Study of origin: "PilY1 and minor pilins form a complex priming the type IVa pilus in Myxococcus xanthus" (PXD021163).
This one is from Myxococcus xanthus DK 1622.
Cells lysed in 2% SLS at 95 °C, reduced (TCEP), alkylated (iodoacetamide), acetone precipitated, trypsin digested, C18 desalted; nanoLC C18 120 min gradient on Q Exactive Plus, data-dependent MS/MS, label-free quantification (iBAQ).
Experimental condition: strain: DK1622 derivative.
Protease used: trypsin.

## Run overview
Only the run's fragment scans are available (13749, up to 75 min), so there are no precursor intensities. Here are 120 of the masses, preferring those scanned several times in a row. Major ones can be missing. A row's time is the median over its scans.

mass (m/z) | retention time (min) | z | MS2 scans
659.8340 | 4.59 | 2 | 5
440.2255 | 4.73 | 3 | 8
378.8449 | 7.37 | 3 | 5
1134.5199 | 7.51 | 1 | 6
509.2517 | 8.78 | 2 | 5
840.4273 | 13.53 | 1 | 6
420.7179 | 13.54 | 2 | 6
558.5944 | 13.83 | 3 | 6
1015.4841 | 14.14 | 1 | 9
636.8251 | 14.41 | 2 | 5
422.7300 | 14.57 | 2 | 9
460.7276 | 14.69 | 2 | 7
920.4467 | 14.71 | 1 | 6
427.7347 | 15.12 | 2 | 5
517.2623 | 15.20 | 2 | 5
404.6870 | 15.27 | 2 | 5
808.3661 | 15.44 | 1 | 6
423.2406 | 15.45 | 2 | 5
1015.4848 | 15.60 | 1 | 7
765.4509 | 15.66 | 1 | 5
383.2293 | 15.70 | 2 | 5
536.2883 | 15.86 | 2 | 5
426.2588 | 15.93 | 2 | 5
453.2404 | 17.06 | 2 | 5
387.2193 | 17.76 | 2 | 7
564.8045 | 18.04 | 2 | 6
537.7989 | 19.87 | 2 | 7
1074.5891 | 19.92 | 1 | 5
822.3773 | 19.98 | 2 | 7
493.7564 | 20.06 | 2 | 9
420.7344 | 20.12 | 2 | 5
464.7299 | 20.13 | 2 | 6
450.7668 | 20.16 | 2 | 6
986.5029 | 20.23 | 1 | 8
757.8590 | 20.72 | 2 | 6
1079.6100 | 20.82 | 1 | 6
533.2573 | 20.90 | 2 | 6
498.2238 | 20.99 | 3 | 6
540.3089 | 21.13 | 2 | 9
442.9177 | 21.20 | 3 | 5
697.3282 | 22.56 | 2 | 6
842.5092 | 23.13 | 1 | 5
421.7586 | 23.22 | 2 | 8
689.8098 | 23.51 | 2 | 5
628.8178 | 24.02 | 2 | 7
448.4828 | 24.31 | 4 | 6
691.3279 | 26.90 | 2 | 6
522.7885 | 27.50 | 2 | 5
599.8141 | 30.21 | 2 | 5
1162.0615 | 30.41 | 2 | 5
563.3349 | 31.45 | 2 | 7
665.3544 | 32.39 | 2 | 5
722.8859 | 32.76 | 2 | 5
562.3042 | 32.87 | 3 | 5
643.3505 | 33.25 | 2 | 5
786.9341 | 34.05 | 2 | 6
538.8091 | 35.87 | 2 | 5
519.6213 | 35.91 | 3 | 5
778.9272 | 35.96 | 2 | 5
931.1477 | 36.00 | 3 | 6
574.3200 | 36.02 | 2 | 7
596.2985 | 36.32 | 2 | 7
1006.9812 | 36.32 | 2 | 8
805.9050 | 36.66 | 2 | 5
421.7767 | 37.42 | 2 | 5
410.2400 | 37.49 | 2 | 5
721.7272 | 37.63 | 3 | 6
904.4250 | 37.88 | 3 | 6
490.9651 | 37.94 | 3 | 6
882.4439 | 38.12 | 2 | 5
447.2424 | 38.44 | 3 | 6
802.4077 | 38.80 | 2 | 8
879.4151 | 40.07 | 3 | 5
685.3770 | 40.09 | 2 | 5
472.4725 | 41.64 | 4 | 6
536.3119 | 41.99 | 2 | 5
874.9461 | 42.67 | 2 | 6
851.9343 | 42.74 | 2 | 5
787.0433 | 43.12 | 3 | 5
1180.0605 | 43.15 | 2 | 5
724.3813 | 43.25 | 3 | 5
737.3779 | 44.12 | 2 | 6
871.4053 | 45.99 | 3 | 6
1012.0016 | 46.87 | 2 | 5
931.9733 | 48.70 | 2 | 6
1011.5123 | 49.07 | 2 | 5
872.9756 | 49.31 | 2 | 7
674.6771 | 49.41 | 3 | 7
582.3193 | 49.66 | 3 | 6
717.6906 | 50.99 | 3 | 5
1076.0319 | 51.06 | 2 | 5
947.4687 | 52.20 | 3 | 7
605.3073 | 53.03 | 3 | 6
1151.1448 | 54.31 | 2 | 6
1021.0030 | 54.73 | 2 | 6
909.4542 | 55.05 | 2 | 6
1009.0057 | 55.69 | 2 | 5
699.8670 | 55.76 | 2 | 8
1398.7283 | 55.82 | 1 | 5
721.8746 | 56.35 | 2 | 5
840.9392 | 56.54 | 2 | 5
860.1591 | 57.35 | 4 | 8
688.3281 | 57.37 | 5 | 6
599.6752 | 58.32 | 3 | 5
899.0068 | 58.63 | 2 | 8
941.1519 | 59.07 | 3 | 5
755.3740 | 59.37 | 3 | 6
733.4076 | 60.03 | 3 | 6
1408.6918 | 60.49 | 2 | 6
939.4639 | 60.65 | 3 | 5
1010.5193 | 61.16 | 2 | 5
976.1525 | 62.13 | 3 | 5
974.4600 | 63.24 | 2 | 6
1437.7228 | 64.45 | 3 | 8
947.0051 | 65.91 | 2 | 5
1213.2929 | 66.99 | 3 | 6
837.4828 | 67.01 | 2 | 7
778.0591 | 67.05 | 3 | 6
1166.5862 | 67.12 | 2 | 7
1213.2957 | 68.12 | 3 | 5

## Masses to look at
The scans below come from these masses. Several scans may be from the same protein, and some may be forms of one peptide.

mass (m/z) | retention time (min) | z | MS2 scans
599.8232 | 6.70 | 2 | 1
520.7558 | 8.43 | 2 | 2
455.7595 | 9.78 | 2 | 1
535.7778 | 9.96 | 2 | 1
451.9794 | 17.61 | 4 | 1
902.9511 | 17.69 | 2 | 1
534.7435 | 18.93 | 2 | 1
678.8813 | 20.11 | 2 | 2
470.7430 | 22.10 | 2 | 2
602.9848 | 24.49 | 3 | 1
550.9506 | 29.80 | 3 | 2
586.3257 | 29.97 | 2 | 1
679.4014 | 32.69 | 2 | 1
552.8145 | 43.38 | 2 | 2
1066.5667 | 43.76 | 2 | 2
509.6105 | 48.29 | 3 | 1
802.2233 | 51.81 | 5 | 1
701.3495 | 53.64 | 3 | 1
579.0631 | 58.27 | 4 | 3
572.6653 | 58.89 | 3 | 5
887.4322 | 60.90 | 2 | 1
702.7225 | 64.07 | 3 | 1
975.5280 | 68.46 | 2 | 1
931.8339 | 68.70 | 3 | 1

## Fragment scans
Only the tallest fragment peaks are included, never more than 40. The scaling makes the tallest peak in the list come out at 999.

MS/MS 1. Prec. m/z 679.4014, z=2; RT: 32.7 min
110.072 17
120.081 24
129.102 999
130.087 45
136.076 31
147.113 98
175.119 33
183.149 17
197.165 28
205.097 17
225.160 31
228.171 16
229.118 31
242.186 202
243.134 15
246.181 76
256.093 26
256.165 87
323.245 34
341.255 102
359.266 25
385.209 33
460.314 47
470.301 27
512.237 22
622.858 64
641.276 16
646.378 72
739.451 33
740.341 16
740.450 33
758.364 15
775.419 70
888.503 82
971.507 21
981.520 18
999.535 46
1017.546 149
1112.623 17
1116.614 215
Annotated peaks: 129.102 is y1-18; 130.087 is y1-17; 147.113 is y1; 225.160 is b2-17; 228.171 is y2-18; 229.118 is internal VE; 242.186 is b2; 243.134 is internal EL; 246.181 is y2; 323.245 is b3-18; 341.255 is b3; 359.266 is y3; 460.314 is y4; 470.301 is b4; 622.858 is y11^2; 646.378 is y6; 775.419 is y7; 888.503 is y8; 981.520 is b9-18; 999.535 is b9; 1017.546 is y9; 1112.623 is b10; 1116.614 is y10
First choice: LKVELEGETIVK [0.99]
Source protein: NADH-quinone oxidoreductase subunit D (nuoD, Q1D8S7)

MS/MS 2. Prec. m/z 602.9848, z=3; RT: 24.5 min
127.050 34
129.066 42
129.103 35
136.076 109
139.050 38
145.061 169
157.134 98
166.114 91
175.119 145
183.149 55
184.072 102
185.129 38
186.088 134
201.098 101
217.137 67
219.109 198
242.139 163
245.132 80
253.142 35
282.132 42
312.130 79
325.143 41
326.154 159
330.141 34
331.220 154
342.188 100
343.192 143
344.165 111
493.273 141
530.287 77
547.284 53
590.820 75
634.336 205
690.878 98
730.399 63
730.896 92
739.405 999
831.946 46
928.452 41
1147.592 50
Annotated peaks: 127.050 is b2-18; 145.061 is b2; 157.134 is internal AI-28; 166.114 is y2^2; 175.119 is y1; 184.072 is b3-18; 185.129 is internal AI; 186.088 is internal GQ; 312.130 is b4-18; 330.141 is b4; 331.220 is y2; 590.820 is y9^2; 634.336 is y10^2; 690.878 is y11^2; 730.399 is y12-18^2; 730.896 is y12-17^2; 739.405 is y12^2; 831.946 is y14^2
First choice: GSGQPLSHAIVWQDRR [0.90]
Source protein: Glycerol kinase (glpK, Q1CXI5)

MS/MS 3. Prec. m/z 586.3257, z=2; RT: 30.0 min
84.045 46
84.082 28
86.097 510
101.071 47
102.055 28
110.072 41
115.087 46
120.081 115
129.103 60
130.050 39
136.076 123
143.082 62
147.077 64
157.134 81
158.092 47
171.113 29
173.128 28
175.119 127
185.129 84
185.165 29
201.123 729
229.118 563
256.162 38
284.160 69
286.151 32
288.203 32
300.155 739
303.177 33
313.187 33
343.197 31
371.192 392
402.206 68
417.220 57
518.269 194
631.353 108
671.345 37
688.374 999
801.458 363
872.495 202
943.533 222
Annotated peaks: 84.045 is immonium Q-17; 86.097 is immonium L/I; 101.071 is immonium Q; 115.087 is internal AA-28; 143.082 is internal AA; 157.134 is internal IA-28; 158.092 is y1-17; 171.113 is internal IG; 175.119 is y1; 185.129 is internal IA; 201.123 is a2; 229.118 is b2; 286.151 is y2-17; 300.155 is b3; 303.177 is y2; 313.187 is internal AAIG; 343.197 is a4; 371.192 is b4; 417.220 is y3; 518.269 is y4; 631.353 is y5; 671.345 is y6-17; 688.374 is y6; 801.458 is y7; 872.495 is y8; 943.533 is y9
First choice: DIAAIGITNQR [0.99]
Source protein: Glycerol kinase (glpK, Q1CXI5)

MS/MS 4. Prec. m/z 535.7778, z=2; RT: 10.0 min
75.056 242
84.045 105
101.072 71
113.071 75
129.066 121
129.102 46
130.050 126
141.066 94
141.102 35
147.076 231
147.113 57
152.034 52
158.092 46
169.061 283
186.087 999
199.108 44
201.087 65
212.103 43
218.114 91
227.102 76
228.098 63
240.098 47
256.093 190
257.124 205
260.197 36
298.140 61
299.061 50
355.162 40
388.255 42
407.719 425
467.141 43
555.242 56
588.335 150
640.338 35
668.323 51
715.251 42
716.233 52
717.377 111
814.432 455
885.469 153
Annotated peaks: 84.045 is immonium E-18; 101.072 is immonium Q; 129.102 is y1-18; 147.113 is y1; 158.092 is a2; 169.061 is b2-17; 186.087 is b2; 199.108 is internal PE-28; 201.087 is internal EA; 227.102 is internal PE; 240.098 is b3-17; 257.124 is b3; 260.197 is y2; 298.140 is internal APE; 388.255 is y3; 407.719 is y7^2; 555.242 is internal PEAEQ; 588.335 is y5; 668.323 is internal PEAEQL; 717.377 is y6; 814.432 is y7; 885.469 is y8
First choice: GQAPEAEQLK [0.99]
Source protein: Probable cation:acetate symporter ActP (MXAN_5858, Q1D028)

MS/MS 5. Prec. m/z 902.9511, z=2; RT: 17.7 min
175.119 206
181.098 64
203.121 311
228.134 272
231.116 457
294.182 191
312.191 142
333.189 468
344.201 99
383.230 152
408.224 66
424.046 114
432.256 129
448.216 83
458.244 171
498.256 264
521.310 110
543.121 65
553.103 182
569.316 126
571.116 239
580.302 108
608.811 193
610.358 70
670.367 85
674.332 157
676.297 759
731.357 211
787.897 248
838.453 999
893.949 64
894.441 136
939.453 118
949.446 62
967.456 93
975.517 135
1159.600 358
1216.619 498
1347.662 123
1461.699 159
Annotated peaks: 175.119 is y1; 203.121 is a2; 228.134 is internal IN; 231.116 is b2; 344.201 is b3; 432.256 is y4; 458.244 is b4; 569.316 is y5; 580.302 is y11^2; 608.811 is y12^2; 670.367 is y6; 674.332 is y13^2; 731.357 is y14^2; 787.897 is y15^2; 838.453 is y8; 893.949 is precursor-18^2; 894.441 is precursor-17^2; 939.453 is a9; 949.446 is b9-18; 967.456 is b9; 975.517 is y9; 1159.600 is y11; 1216.619 is y12; 1347.662 is y13; 1461.699 is y14
First choice: MVINMGPSHPATHGTVR [0.99]
Source protein: NADH-quinone oxidoreductase subunit D (nuoD, Q1D8S7)

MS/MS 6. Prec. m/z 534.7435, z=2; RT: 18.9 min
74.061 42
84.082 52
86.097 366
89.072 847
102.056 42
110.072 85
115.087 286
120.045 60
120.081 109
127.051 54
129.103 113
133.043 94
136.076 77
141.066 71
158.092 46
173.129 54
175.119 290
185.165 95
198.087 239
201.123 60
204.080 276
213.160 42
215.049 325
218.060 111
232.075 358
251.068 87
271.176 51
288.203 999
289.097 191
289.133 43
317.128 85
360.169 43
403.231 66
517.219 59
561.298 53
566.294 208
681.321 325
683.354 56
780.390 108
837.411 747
Annotated peaks: 86.097 is immonium L/I; 133.043 is immonium C(cam); 136.076 is immonium Y; 158.092 is y1-17; 175.119 is y1; 204.080 is a2; 218.060 is internal C[+57.0215]G; 232.075 is b2; 271.176 is y2-17; 288.203 is y2; 289.097 is b3; 317.128 is internal C[+57.0215]GV; 403.231 is y3; 566.294 is y4; 681.321 is y5; 780.390 is y6; 837.411 is y7
First choice: AC[+57.0215]GVDYDIR [0.99]
Source protein: NADH-quinone oxidoreductase subunit D (nuoD, Q1D8S7)

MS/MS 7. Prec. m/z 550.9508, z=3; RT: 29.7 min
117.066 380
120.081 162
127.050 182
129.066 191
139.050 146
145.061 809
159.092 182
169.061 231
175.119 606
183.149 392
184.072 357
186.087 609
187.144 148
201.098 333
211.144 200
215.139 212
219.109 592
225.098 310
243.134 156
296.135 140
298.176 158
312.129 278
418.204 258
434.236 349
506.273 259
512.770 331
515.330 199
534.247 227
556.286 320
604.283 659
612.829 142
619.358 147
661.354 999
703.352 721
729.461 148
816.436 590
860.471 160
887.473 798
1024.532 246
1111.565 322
Relative to scan 2, the neutral mass is about 156.10 Da lighter. Recurring here: that scan's b2 and y1. Moved by the same mass, divided by the ion's charge: scan 2's y9^2 to 512.770 (y8^2 here), y10^2 to 556.286 (y9^2 here), y11^2 to 612.829 (y10^2 here), y12^2 to 661.354 (y11^2 here).
Annotated peaks: 117.066 is a2; 127.050 is b2-18; 145.061 is b2; 159.092 is immonium W; 175.119 is y1; 183.149 is internal PL-28; 184.072 is b3-18; 186.087 is internal GQ; 211.144 is internal PL; 225.098 is internal SH; 296.135 is internal SHA; 298.176 is internal PLS; 312.129 is b4-18; 418.204 is y3; 506.273 is internal PLSHA; 512.770 is y8^2; 556.286 is y9^2; 604.283 is y4; 612.829 is y10^2; 619.358 is internal PLSHAI; 661.354 is y11^2; 703.352 is y5; 816.436 is y6; 887.473 is y7; 1024.532 is y8; 1111.565 is y9
First choice: GSGQPLSHAIVWQDR [0.99]
Source protein: Glycerol kinase (glpK, Q1CXI5)

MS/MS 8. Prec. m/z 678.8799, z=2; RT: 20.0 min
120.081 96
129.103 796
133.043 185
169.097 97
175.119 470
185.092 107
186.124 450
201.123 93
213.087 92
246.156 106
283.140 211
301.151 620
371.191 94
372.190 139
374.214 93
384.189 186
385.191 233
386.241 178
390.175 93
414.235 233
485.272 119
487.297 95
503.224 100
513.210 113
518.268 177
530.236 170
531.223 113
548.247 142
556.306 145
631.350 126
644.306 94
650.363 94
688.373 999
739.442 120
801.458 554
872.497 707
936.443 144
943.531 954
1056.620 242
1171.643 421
Compared with scan 3, the neutral mass is about 185.11 Da heavier. The peaks in common include that scan's y1, y4, y5, y6, y7, y8 and y9. Shifted by that mass: that scan's b2 to 414.235 (b4 here), b3 to 485.272 (b5 here), b4 to 556.306 (b6 here).
Annotated peaks: 169.097 is b2-17; 175.119 is y1; 186.124 is b2; 283.140 is b3-18; 301.151 is b3; 371.191 is internal DIAA; 386.241 is a4; 414.235 is b4; 485.272 is b5; 518.268 is y4; 556.306 is b6; 631.350 is y5; 688.373 is y6; 801.458 is y7; 872.497 is y8; 943.531 is y9; 1056.620 is y10; 1171.643 is y11
First choice: GKDIAAIGITNQR [0.90]
Source protein: Glycerol kinase (glpK, Q1CXI5)

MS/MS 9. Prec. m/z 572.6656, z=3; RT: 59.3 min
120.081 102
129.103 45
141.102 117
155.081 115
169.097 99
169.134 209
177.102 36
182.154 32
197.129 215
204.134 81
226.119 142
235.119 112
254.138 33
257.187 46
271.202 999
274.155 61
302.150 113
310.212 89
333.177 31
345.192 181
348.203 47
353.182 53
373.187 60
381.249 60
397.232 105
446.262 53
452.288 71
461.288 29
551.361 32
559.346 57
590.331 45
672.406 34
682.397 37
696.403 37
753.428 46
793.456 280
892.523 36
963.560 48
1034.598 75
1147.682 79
Annotated peaks: 120.081 is immonium F; 129.103 is y1-18; 141.102 is a2; 169.097 is b2; 204.134 is y2; 226.119 is b3; 302.150 is internal PGF; 310.212 is internal PVL; 333.177 is y3; 345.192 is a4; 348.203 is internal PHI; 373.187 is b4; 381.249 is internal PVLA; 397.232 is y7^2; 446.262 is y4; 452.288 is internal PVLAA; 461.288 is internal PHII; 559.346 is y5; 590.331 is internal PHIIE; 672.406 is y13^2; 682.397 is b7; 696.403 is y6; 753.428 is b8; 793.456 is y7; 892.523 is y8; 963.560 is y9; 1034.598 is y10; 1147.682 is y11
First choice: APGFPVLAAVPHIIEGK [0.99]
Source protein: NADH-quinone oxidoreductase subunit D (nuoD, Q1D8S7)

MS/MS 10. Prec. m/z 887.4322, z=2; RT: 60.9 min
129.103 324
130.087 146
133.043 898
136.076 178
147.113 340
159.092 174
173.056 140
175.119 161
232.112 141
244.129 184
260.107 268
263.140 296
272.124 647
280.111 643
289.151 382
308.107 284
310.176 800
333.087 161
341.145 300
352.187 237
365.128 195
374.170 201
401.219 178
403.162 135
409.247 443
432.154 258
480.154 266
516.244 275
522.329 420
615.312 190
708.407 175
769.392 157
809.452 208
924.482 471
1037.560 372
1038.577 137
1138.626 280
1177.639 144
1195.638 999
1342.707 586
Annotated peaks: 129.103 is y1-18; 130.087 is y1-17; 133.043 is immonium C(cam); 136.076 is immonium Y; 147.113 is y1; 159.092 is immonium W; 173.056 is b2; 232.112 is internal VC[+57.0215]-28; 244.129 is a3; 260.107 is internal VC[+57.0215]; 263.140 is internal VY; 272.124 is b3; 280.111 is internal C[+57.0215]F-28; 308.107 is internal C[+57.0215]F; 310.176 is y2; 365.128 is internal C[+57.0215]FG; 401.219 is internal TWL; 403.162 is internal DTW; 409.247 is y3; 432.154 is b4; 516.244 is internal IDTW; 522.329 is y4; 708.407 is y5; 809.452 is y6; 924.482 is y7; 1037.560 is y8; 1195.638 is y10; 1342.707 is y11
First choice: GDVC[+57.0215]FGTIDTWLVYK [0.99]
Source protein: Glycerol kinase (glpK, Q1CXI5)

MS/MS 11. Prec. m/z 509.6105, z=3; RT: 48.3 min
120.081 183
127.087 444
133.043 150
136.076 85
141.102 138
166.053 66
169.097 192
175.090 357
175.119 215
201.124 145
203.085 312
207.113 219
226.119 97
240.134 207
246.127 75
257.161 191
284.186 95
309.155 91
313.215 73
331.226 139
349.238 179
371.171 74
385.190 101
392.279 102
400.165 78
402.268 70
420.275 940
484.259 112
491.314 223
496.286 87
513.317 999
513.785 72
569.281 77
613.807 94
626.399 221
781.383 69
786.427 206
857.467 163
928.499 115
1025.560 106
Annotated peaks: 133.043 is immonium C(cam); 141.102 is internal PA-28; 169.097 is internal PA; 175.090 is a2; 175.119 is y1; 201.124 is internal LS; 203.085 is b2; 226.119 is internal PQ; 240.134 is internal PAA; 257.161 is y4^2; 385.190 is b4-18; 400.165 is internal PAAC[+57.0215]; 484.259 is b5-18; 496.286 is y4-17; 513.317 is y4; 626.399 is y5; 786.427 is y6; 857.467 is y7; 928.499 is y8; 1025.560 is y9
First choice: AMLSVPAAC[+57.0215]LPQIR [0.99]
Source protein: Glycerol kinase (glpK, Q1CXI5)

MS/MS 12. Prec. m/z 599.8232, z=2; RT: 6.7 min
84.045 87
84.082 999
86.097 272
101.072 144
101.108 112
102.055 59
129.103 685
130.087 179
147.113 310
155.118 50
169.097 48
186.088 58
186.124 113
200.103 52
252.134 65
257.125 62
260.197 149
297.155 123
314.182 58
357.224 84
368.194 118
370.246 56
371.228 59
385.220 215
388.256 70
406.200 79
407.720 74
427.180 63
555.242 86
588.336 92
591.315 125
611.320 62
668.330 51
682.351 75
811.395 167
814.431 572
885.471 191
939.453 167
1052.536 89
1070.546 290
Relative to scan 4, the neutral mass is about 128.09 Da heavier. The peaks in common include that scan's y1, y2, y3, y5, y7, y7^2 and y8. Moved by the same mass: scan 4's b2 to 314.182 (b3 here), b3 to 385.220 (b4 here).
Annotated peaks: 84.045 is immonium E-18; 84.082 is immonium K-17; 86.097 is immonium L/I; 101.072 is immonium Q; 101.108 is a1; 102.055 is immonium E; 129.103 is y1-18; 130.087 is y1-17; 147.113 is y1; 169.097 is b2-17; 186.088 is internal GQ; 186.124 is b2; 200.103 is internal QA; 257.125 is internal GQA; 260.197 is y2; 297.155 is b3-17; 314.182 is b3; 357.224 is a4; 368.194 is b4-17; 370.246 is y3-18; 371.228 is y3-17; 385.220 is b4; 388.256 is y3; 406.200 is b8^2; 407.720 is y7^2; 427.180 is internal PEAE; 555.242 is internal PEAEQ; 588.336 is y5; 591.315 is precursor-17^2; 611.320 is b6; 668.330 is internal PEAEQL; 682.351 is b7; 811.395 is b8; 814.431 is y7; 885.471 is y8; 939.453 is b9; 1052.536 is b10; 1070.546 is y10
First choice: KGQAPEAEQLK [0.99]
Source protein: Probable cation:acetate symporter ActP (MXAN_5858, Q1D028)

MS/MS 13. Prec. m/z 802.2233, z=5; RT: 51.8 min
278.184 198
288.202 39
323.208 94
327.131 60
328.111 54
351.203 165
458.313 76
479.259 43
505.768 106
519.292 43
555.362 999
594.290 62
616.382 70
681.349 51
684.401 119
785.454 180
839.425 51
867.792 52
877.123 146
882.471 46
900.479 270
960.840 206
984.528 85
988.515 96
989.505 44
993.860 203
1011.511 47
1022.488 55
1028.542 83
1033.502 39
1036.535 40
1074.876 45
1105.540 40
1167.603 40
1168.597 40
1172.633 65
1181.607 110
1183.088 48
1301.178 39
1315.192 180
Annotated peaks: 278.184 is y5^2; 288.202 is y2; 351.203 is internal PPGV; 458.313 is y4; 479.259 is internal PPGVQ; 505.768 is y9-18^2; 519.292 is internal PGLPPG; 555.362 is y5; 594.290 is internal PPGVQD; 616.382 is b5; 681.349 is y13-17^2; 684.401 is y6; 785.454 is y7; 839.425 is b23^3; 877.123 is b24^3; 882.471 is y8-18; 900.479 is y8; 960.840 is b27^3; 988.515 is b8; 993.860 is b28^3; 1011.511 is y9-17; 1028.542 is y9; 1036.535 is b29^3; 1074.876 is b30^3; 1167.603 is y11-17; 1168.597 is y11-17+i; 1172.633 is b10; 1181.607 is b21^2; 1315.192 is b24^2
First choice: KVQFIQEDLAIVDTTHEVTGHPGLPPGVQDTEPGLLR [0.90]
Source protein: DUF4440 domain-containing protein (MXAN_4269, Q1D4H9)

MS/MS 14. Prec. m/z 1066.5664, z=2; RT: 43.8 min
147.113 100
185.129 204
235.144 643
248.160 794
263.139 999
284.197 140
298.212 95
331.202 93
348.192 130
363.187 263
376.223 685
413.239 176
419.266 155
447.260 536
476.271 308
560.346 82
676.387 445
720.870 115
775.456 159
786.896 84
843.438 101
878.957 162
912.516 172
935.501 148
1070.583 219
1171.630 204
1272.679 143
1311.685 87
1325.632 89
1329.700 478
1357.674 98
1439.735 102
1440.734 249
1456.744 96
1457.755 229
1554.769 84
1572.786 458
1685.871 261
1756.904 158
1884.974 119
Annotated peaks: 147.113 is y1; 185.129 is internal LA; 235.144 is a2; 248.160 is y2; 263.139 is b2; 284.197 is internal VLA; 298.212 is internal LAL; 363.187 is y3; 376.223 is b3; 413.239 is internal LALD; 419.266 is a4; 447.260 is b4; 476.271 is y4; 560.346 is b5; 676.387 is y6; 720.870 is y14-17^2; 775.456 is y7; 786.896 is y15^2; 843.438 is y16^2; 878.957 is y17^2; 912.516 is y8; 935.501 is y18^2; 1070.583 is y10; 1171.630 is y11; 1272.679 is y12; 1311.685 is y13-18; 1329.700 is y13; 1357.674 is b13; 1440.734 is y14-17; 1456.744 is b14; 1457.755 is y14; 1554.769 is y15-18; 1572.786 is y15; 1685.871 is y16; 1756.904 is y17; 1884.974 is b18
First choice: YVLALDQGTTGTHVSILDTK [0.99]
Source protein: Glycerol kinase (glpK, Q1CXI5)

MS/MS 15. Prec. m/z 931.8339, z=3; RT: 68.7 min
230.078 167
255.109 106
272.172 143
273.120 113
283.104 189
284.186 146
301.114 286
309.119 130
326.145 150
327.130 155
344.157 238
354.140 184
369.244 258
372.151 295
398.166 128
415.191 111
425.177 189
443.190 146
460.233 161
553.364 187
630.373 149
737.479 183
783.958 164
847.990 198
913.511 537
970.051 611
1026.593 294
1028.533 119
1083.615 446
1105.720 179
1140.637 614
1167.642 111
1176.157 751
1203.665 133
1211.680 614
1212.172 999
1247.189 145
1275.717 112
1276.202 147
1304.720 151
Annotated peaks: 230.078 is internal DGG; 272.172 is y2; 273.120 is a4; 283.104 is b4-18; 301.114 is b4; 344.157 is a5; 354.140 is b5-18; 369.244 is y6^2; 372.151 is b5; 415.191 is a6; 425.177 is b6-18; 443.190 is b6; 553.364 is y10^2; 737.479 is y6; 783.958 is y14^2; 847.990 is y15^2; 913.511 is y16^2; 970.051 is y17^2; 1026.593 is y18^2; 1083.615 is y19^2; 1105.720 is y10; 1140.637 is y20^2; 1167.642 is y21-17^2; 1176.157 is y21^2; 1211.680 is y22^2; 1212.172 is y22^2+i; 1247.189 is y23^2
First choice: ADGGAAANNLLMQFQADVLGVPLVRPR [0.99]
Source protein: Glycerol kinase (glpK, Q1CXI5)

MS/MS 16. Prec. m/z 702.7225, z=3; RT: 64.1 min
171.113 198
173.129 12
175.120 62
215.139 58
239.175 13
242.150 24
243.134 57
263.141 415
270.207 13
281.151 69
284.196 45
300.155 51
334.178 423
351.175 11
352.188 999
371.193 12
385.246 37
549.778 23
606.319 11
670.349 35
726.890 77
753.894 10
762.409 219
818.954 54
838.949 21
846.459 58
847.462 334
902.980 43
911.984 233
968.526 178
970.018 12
Annotated peaks: 171.113 is b2; 175.120 is y1; 215.139 is internal LE-28; 242.150 is internal LQ; 243.134 is internal LE; 284.196 is b3; 300.155 is internal LEG; 371.193 is internal EGIA; 549.778 is y9^2; 606.319 is y10^2; 670.349 is y11^2; 726.890 is y12^2; 753.894 is y13-17^2; 762.409 is y13^2; 818.954 is y14^2; 838.949 is y15-17^2; 846.459 is y7; 847.462 is y15^2; 902.980 is y16-18^2; 911.984 is y16^2; 968.526 is y17^2
First choice: AVLEGIALQIHDLAEAMRR [0.99]
Source protein: Glycerol kinase (glpK, Q1CXI5)

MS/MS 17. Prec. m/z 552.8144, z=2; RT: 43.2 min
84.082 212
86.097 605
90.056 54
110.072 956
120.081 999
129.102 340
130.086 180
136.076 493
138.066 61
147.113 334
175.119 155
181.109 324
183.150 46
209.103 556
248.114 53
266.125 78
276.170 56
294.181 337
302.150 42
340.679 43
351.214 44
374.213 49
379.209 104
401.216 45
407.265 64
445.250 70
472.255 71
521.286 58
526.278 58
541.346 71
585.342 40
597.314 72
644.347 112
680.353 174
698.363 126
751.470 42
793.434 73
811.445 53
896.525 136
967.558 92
Annotated peaks: 84.082 is immonium K-17; 86.097 is immonium L/I; 110.072 is immonium H; 120.081 is immonium F; 129.102 is y1-18; 130.086 is y1-17; 147.113 is y1; 181.109 is a2; 209.103 is b2; 248.114 is b3-18; 266.125 is b3; 276.170 is y2-18; 294.181 is y2; 340.679 is b7-18^2; 351.214 is a4; 379.209 is b4; 407.265 is y3; 526.278 is b5; 597.314 is b6; 680.353 is b7-18; 698.363 is b7; 793.434 is b8-18; 811.445 is b8; 896.525 is y8; 967.558 is y9
First choice: HAGIFATIFK [0.99]
Source protein: DUF4440 domain-containing protein (MXAN_4269, Q1D4H9)

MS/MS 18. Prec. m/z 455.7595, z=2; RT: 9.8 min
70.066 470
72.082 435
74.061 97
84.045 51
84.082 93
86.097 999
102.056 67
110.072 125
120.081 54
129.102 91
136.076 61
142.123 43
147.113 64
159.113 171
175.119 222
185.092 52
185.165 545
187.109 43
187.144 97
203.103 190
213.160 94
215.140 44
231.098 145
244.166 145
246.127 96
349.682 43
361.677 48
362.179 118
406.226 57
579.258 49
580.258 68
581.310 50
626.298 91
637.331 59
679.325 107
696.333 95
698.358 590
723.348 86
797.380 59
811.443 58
Annotated peaks: 72.082 is immonium V; 84.045 is immonium E-18; 86.097 is immonium L/I; 102.056 is immonium E; 110.072 is immonium H; 175.119 is y1; 185.165 is a2; 213.160 is b2; 349.682 is y6^2; 406.226 is y7^2; 698.358 is y6; 811.443 is y7
First choice: VIGSELHR [0.90]
Source protein: NADH-quinone oxidoreductase subunit D (nuoD, Q1D8S7)

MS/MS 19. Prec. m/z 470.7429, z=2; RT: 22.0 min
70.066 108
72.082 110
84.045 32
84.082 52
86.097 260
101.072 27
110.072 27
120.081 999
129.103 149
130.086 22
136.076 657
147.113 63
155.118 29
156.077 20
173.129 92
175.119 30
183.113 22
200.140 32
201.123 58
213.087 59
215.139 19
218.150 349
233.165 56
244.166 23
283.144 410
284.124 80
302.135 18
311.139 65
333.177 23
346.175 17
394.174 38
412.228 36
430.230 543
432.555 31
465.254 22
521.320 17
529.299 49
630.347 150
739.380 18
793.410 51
Annotated peaks: 70.066 is immonium P; 72.082 is immonium V; 84.082 is immonium K-17; 120.081 is immonium F; 129.103 is y1-18; 130.086 is y1-17; 136.076 is immonium Y; 147.113 is y1; 200.140 is y2-18; 201.123 is y2-17; 213.087 is internal PD; 218.150 is y2; 283.144 is a2; 284.124 is internal PDA; 311.139 is b2; 333.177 is y3; 394.174 is b3-18; 430.230 is y4; 529.299 is y5; 630.347 is y6; 793.410 is y7
First choice: FYTVPDAK [0.99]
Source protein: Probable cation:acetate symporter ActP (MXAN_5858, Q1D028)

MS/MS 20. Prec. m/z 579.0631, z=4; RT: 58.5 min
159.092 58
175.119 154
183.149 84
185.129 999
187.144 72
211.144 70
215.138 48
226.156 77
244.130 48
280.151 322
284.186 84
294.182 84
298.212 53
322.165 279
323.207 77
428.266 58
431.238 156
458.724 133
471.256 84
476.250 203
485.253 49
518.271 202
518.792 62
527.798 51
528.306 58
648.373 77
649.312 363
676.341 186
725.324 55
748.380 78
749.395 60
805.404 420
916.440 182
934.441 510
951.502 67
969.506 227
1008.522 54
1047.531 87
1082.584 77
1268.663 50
Annotated peaks: 183.149 is internal LP-28; 185.129 is b2; 187.144 is internal TI-28; 211.144 is internal LP; 215.138 is internal TI; 226.156 is internal PK; 294.182 is y2; 298.212 is b3; 323.207 is internal PPK; 431.238 is y3; 458.724 is y8-18^2; 518.271 is y4; 648.373 is internal PPKPEV; 649.312 is y5; 748.380 is y6; 805.404 is y7; 916.440 is y8-18; 934.441 is y8; 1008.522 is y18^2; 1047.531 is y9
First choice: IALPPKPEVYGTIEGVMSHFK [0.99]
Source protein: NADH-quinone oxidoreductase subunit D (nuoD, Q1D8S7)

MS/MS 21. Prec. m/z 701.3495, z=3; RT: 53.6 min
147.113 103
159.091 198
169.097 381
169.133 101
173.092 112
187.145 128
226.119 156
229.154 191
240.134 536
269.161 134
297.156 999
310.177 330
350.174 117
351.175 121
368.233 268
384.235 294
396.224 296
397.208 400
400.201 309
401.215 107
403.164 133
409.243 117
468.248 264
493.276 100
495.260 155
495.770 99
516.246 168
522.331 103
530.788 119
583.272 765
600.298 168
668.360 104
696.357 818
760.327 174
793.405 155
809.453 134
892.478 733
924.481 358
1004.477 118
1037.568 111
Compared with scan 10, the neutral mass is about 328.18 Da heavier. Shared peaks include scan 10's y1, y2, y3, y4, y6, y7 and y8. Moved by the same mass: scan 10's b3 to 600.298 (b6 here), b4 to 760.327 (b7 here).
Annotated peaks: 147.113 is y1; 159.091 is immonium W; 173.092 is a2; 310.177 is y2; 396.224 is y6-18^2; 401.215 is internal TWL; 403.164 is internal DTW; 409.243 is y3; 516.246 is internal IDTW; 522.331 is y4; 583.272 is b6-17; 600.298 is b6; 760.327 is b7; 809.453 is y6; 924.481 is y7; 1037.568 is y8
First choice: AEKGDVC[+57.0215]FGTIDTWLVYK [0.99]
Source protein: Glycerol kinase (glpK, Q1CXI5)

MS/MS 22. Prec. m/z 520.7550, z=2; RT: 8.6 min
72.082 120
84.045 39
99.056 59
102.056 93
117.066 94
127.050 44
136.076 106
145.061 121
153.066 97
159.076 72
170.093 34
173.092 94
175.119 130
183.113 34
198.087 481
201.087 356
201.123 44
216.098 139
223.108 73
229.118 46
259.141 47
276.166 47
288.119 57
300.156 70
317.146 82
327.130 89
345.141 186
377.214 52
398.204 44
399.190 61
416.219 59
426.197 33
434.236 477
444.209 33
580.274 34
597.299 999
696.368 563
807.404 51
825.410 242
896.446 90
Annotated peaks: 72.082 is immonium V; 84.045 is immonium E-18; 102.056 is immonium E; 117.066 is a2; 127.050 is b2-18; 136.076 is immonium Y; 145.061 is b2; 159.076 is internal SA; 173.092 is internal AE-28; 175.119 is y1; 198.087 is b3-18; 201.087 is internal AE; 201.123 is internal EV-28; 216.098 is b3; 229.118 is internal EV; 259.141 is y2-17; 276.166 is y2; 288.119 is internal SAE; 300.156 is internal AEV; 317.146 is a4; 327.130 is b4-18; 345.141 is b4; 377.214 is y3; 426.197 is b5-18; 434.236 is y4; 444.209 is b5; 580.274 is y5-17; 597.299 is y5; 696.368 is y6; 807.404 is y7-18; 825.410 is y7; 896.446 is y8
First choice: GSAEVYGTTR [0.99]
Source protein: Glycerol kinase (glpK, Q1CXI5)

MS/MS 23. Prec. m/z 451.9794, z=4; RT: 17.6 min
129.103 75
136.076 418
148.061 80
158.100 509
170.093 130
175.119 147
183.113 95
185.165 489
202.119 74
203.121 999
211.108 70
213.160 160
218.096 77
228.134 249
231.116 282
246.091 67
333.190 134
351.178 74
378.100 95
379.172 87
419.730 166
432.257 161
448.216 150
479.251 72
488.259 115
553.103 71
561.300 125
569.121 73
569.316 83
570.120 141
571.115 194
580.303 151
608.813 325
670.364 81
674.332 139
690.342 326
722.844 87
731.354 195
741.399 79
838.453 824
Same neutral mass as scan 5, in a different charge state and at about the same time. Recurring here: that scan's y4, y5, y6, y8, y11^2, y12^2, y13^2 and y14^2.
Annotated peaks: 175.119 is y1; 185.165 is internal VI-28; 203.121 is a2; 213.160 is internal VI; 218.096 is internal NM-28; 228.134 is internal IN; 231.116 is b2; 246.091 is internal NM; 379.172 is internal GPSH; 419.730 is y8^2; 432.257 is y4; 479.251 is y9-18^2; 488.259 is y9^2; 569.316 is y5; 580.303 is y11^2; 608.813 is y12^2; 670.364 is y6; 674.332 is y13^2; 722.844 is y14-17^2; 731.354 is y14^2; 741.399 is y7; 838.453 is y8
First choice: MVINMGPSHPATHGTVR [0.99]
Source protein: NADH-quinone oxidoreductase subunit D (nuoD, Q1D8S7)

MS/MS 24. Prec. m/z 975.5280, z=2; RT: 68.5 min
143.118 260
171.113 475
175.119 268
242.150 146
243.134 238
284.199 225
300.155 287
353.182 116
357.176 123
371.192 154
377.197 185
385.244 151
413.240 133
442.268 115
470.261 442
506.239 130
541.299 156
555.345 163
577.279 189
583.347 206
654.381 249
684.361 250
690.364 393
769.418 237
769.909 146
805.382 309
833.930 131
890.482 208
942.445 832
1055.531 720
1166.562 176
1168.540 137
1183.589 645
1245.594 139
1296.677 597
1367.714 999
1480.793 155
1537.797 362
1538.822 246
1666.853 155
Against scan 16, this peptide measures about 156.10 Da lighter. The peaks in common include that scan's b2, b3 and y1. Moved by the same mass, divided by the ion's charge: that scan's y7 to 690.364 (y6 here), y13^2 to 684.361 (y12^2 here), y15^2 to 769.418 (y14^2 here), y16^2 to 833.930 (y15^2 here), y17^2 to 890.482 (y16^2 here).
Annotated peaks: 143.118 is a2; 171.113 is b2; 175.119 is y1; 242.150 is internal LQ; 243.134 is internal LE; 284.199 is b3; 300.155 is internal LEG; 371.192 is internal EGIA; 377.197 is y3; 385.244 is a4; 413.240 is b4; 442.268 is a5; 470.261 is b5; 506.239 is y4; 577.279 is y5; 583.347 is b6; 654.381 is b7; 684.361 is y12^2; 690.364 is y6; 769.418 is y14^2; 805.382 is y7; 833.930 is y15^2; 890.482 is y16^2; 942.445 is y8; 1055.531 is y9; 1166.562 is y10-17; 1183.589 is y10; 1296.677 is y11; 1367.714 is y12; 1480.793 is y13; 1537.797 is y14; 1666.853 is y15
First choice: AVLEGIALQIHDLAEAMR [0.99]
Source protein: Glycerol kinase (glpK, Q1CXI5)

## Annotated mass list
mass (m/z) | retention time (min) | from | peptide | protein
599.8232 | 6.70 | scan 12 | KGQAPEAEQLK | Probable cation:acetate symporter ActP (Q1D028)
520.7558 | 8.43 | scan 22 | GSAEVYGTTR | glpK
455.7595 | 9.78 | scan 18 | VIGSELHR | nuoD
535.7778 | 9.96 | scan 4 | GQAPEAEQLK | Probable cation:acetate symporter ActP (Q1D028)
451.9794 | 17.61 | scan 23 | MVINMGPSHPATHGTVR | nuoD
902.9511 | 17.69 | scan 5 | MVINMGPSHPATHGTVR | nuoD
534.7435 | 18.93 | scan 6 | AC[+57.0215]GVDYDIR | nuoD
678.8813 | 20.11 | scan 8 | GKDIAAIGITNQR | glpK
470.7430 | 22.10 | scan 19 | FYTVPDAK | Probable cation:acetate symporter ActP (Q1D028)
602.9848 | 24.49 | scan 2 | GSGQPLSHAIVWQDRR | glpK
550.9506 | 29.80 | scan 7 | GSGQPLSHAIVWQDR | glpK
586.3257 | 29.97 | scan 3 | DIAAIGITNQR | glpK
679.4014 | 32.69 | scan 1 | LKVELEGETIVK | nuoD
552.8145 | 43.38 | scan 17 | HAGIFATIFK | DUF4440 domain-containing protein (Q1D4H9)
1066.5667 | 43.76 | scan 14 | YVLALDQGTTGTHVSILDTK | glpK
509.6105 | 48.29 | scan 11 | AMLSVPAAC[+57.0215]LPQIR | glpK
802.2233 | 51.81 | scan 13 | KVQFIQEDLAIVDTTHEVTGHPGLPPGVQDTEPGLLR | DUF4440 domain-containing protein (Q1D4H9)
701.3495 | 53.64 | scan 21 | AEKGDVC[+57.0215]FGTIDTWLVYK | glpK
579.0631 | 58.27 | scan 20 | IALPPKPEVYGTIEGVMSHFK | nuoD
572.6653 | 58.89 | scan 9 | APGFPVLAAVPHIIEGK | nuoD
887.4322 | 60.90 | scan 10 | GDVC[+57.0215]FGTIDTWLVYK | glpK
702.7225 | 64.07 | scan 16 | AVLEGIALQIHDLAEAMRR | glpK
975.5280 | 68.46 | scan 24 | AVLEGIALQIHDLAEAMR | glpK
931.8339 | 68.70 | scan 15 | ADGGAAANNLLMQFQADVLGVPLVRPR | glpK

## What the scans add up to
- Scans 1, 5, 6, 9, 18, 20 and 23: 6 peptides of NADH-quinone oxidoreductase subunit D (nuoD, Q1D8S7). These scans cover residues 32-60, 124-131, 247-255, 315-335 and 378-394 of its 415 residues.
- Scans 2, 3, 7, 8, 10, 11, 14, 15, 16, 21, 22 and 24: 12 peptides of Glycerol kinase (glpK, Q1CXI5). These scans cover residues 6-25, 72-84, 93-108, 156-173, 206-229, 382-400 and 411-437 of its 496 residues.
- Scans 4, 12 and 19: 3 peptides of Probable cation:acetate symporter ActP (MXAN_5858, Q1D028). These scans cover residues 265-272 and 369-379 of its 544 residues.
- Scans 13 and 17: 2 peptides of DUF4440 domain-containing protein (MXAN_4269, Q1D4H9). These scans cover residues 80-89 and 99-135 of its 171 residues.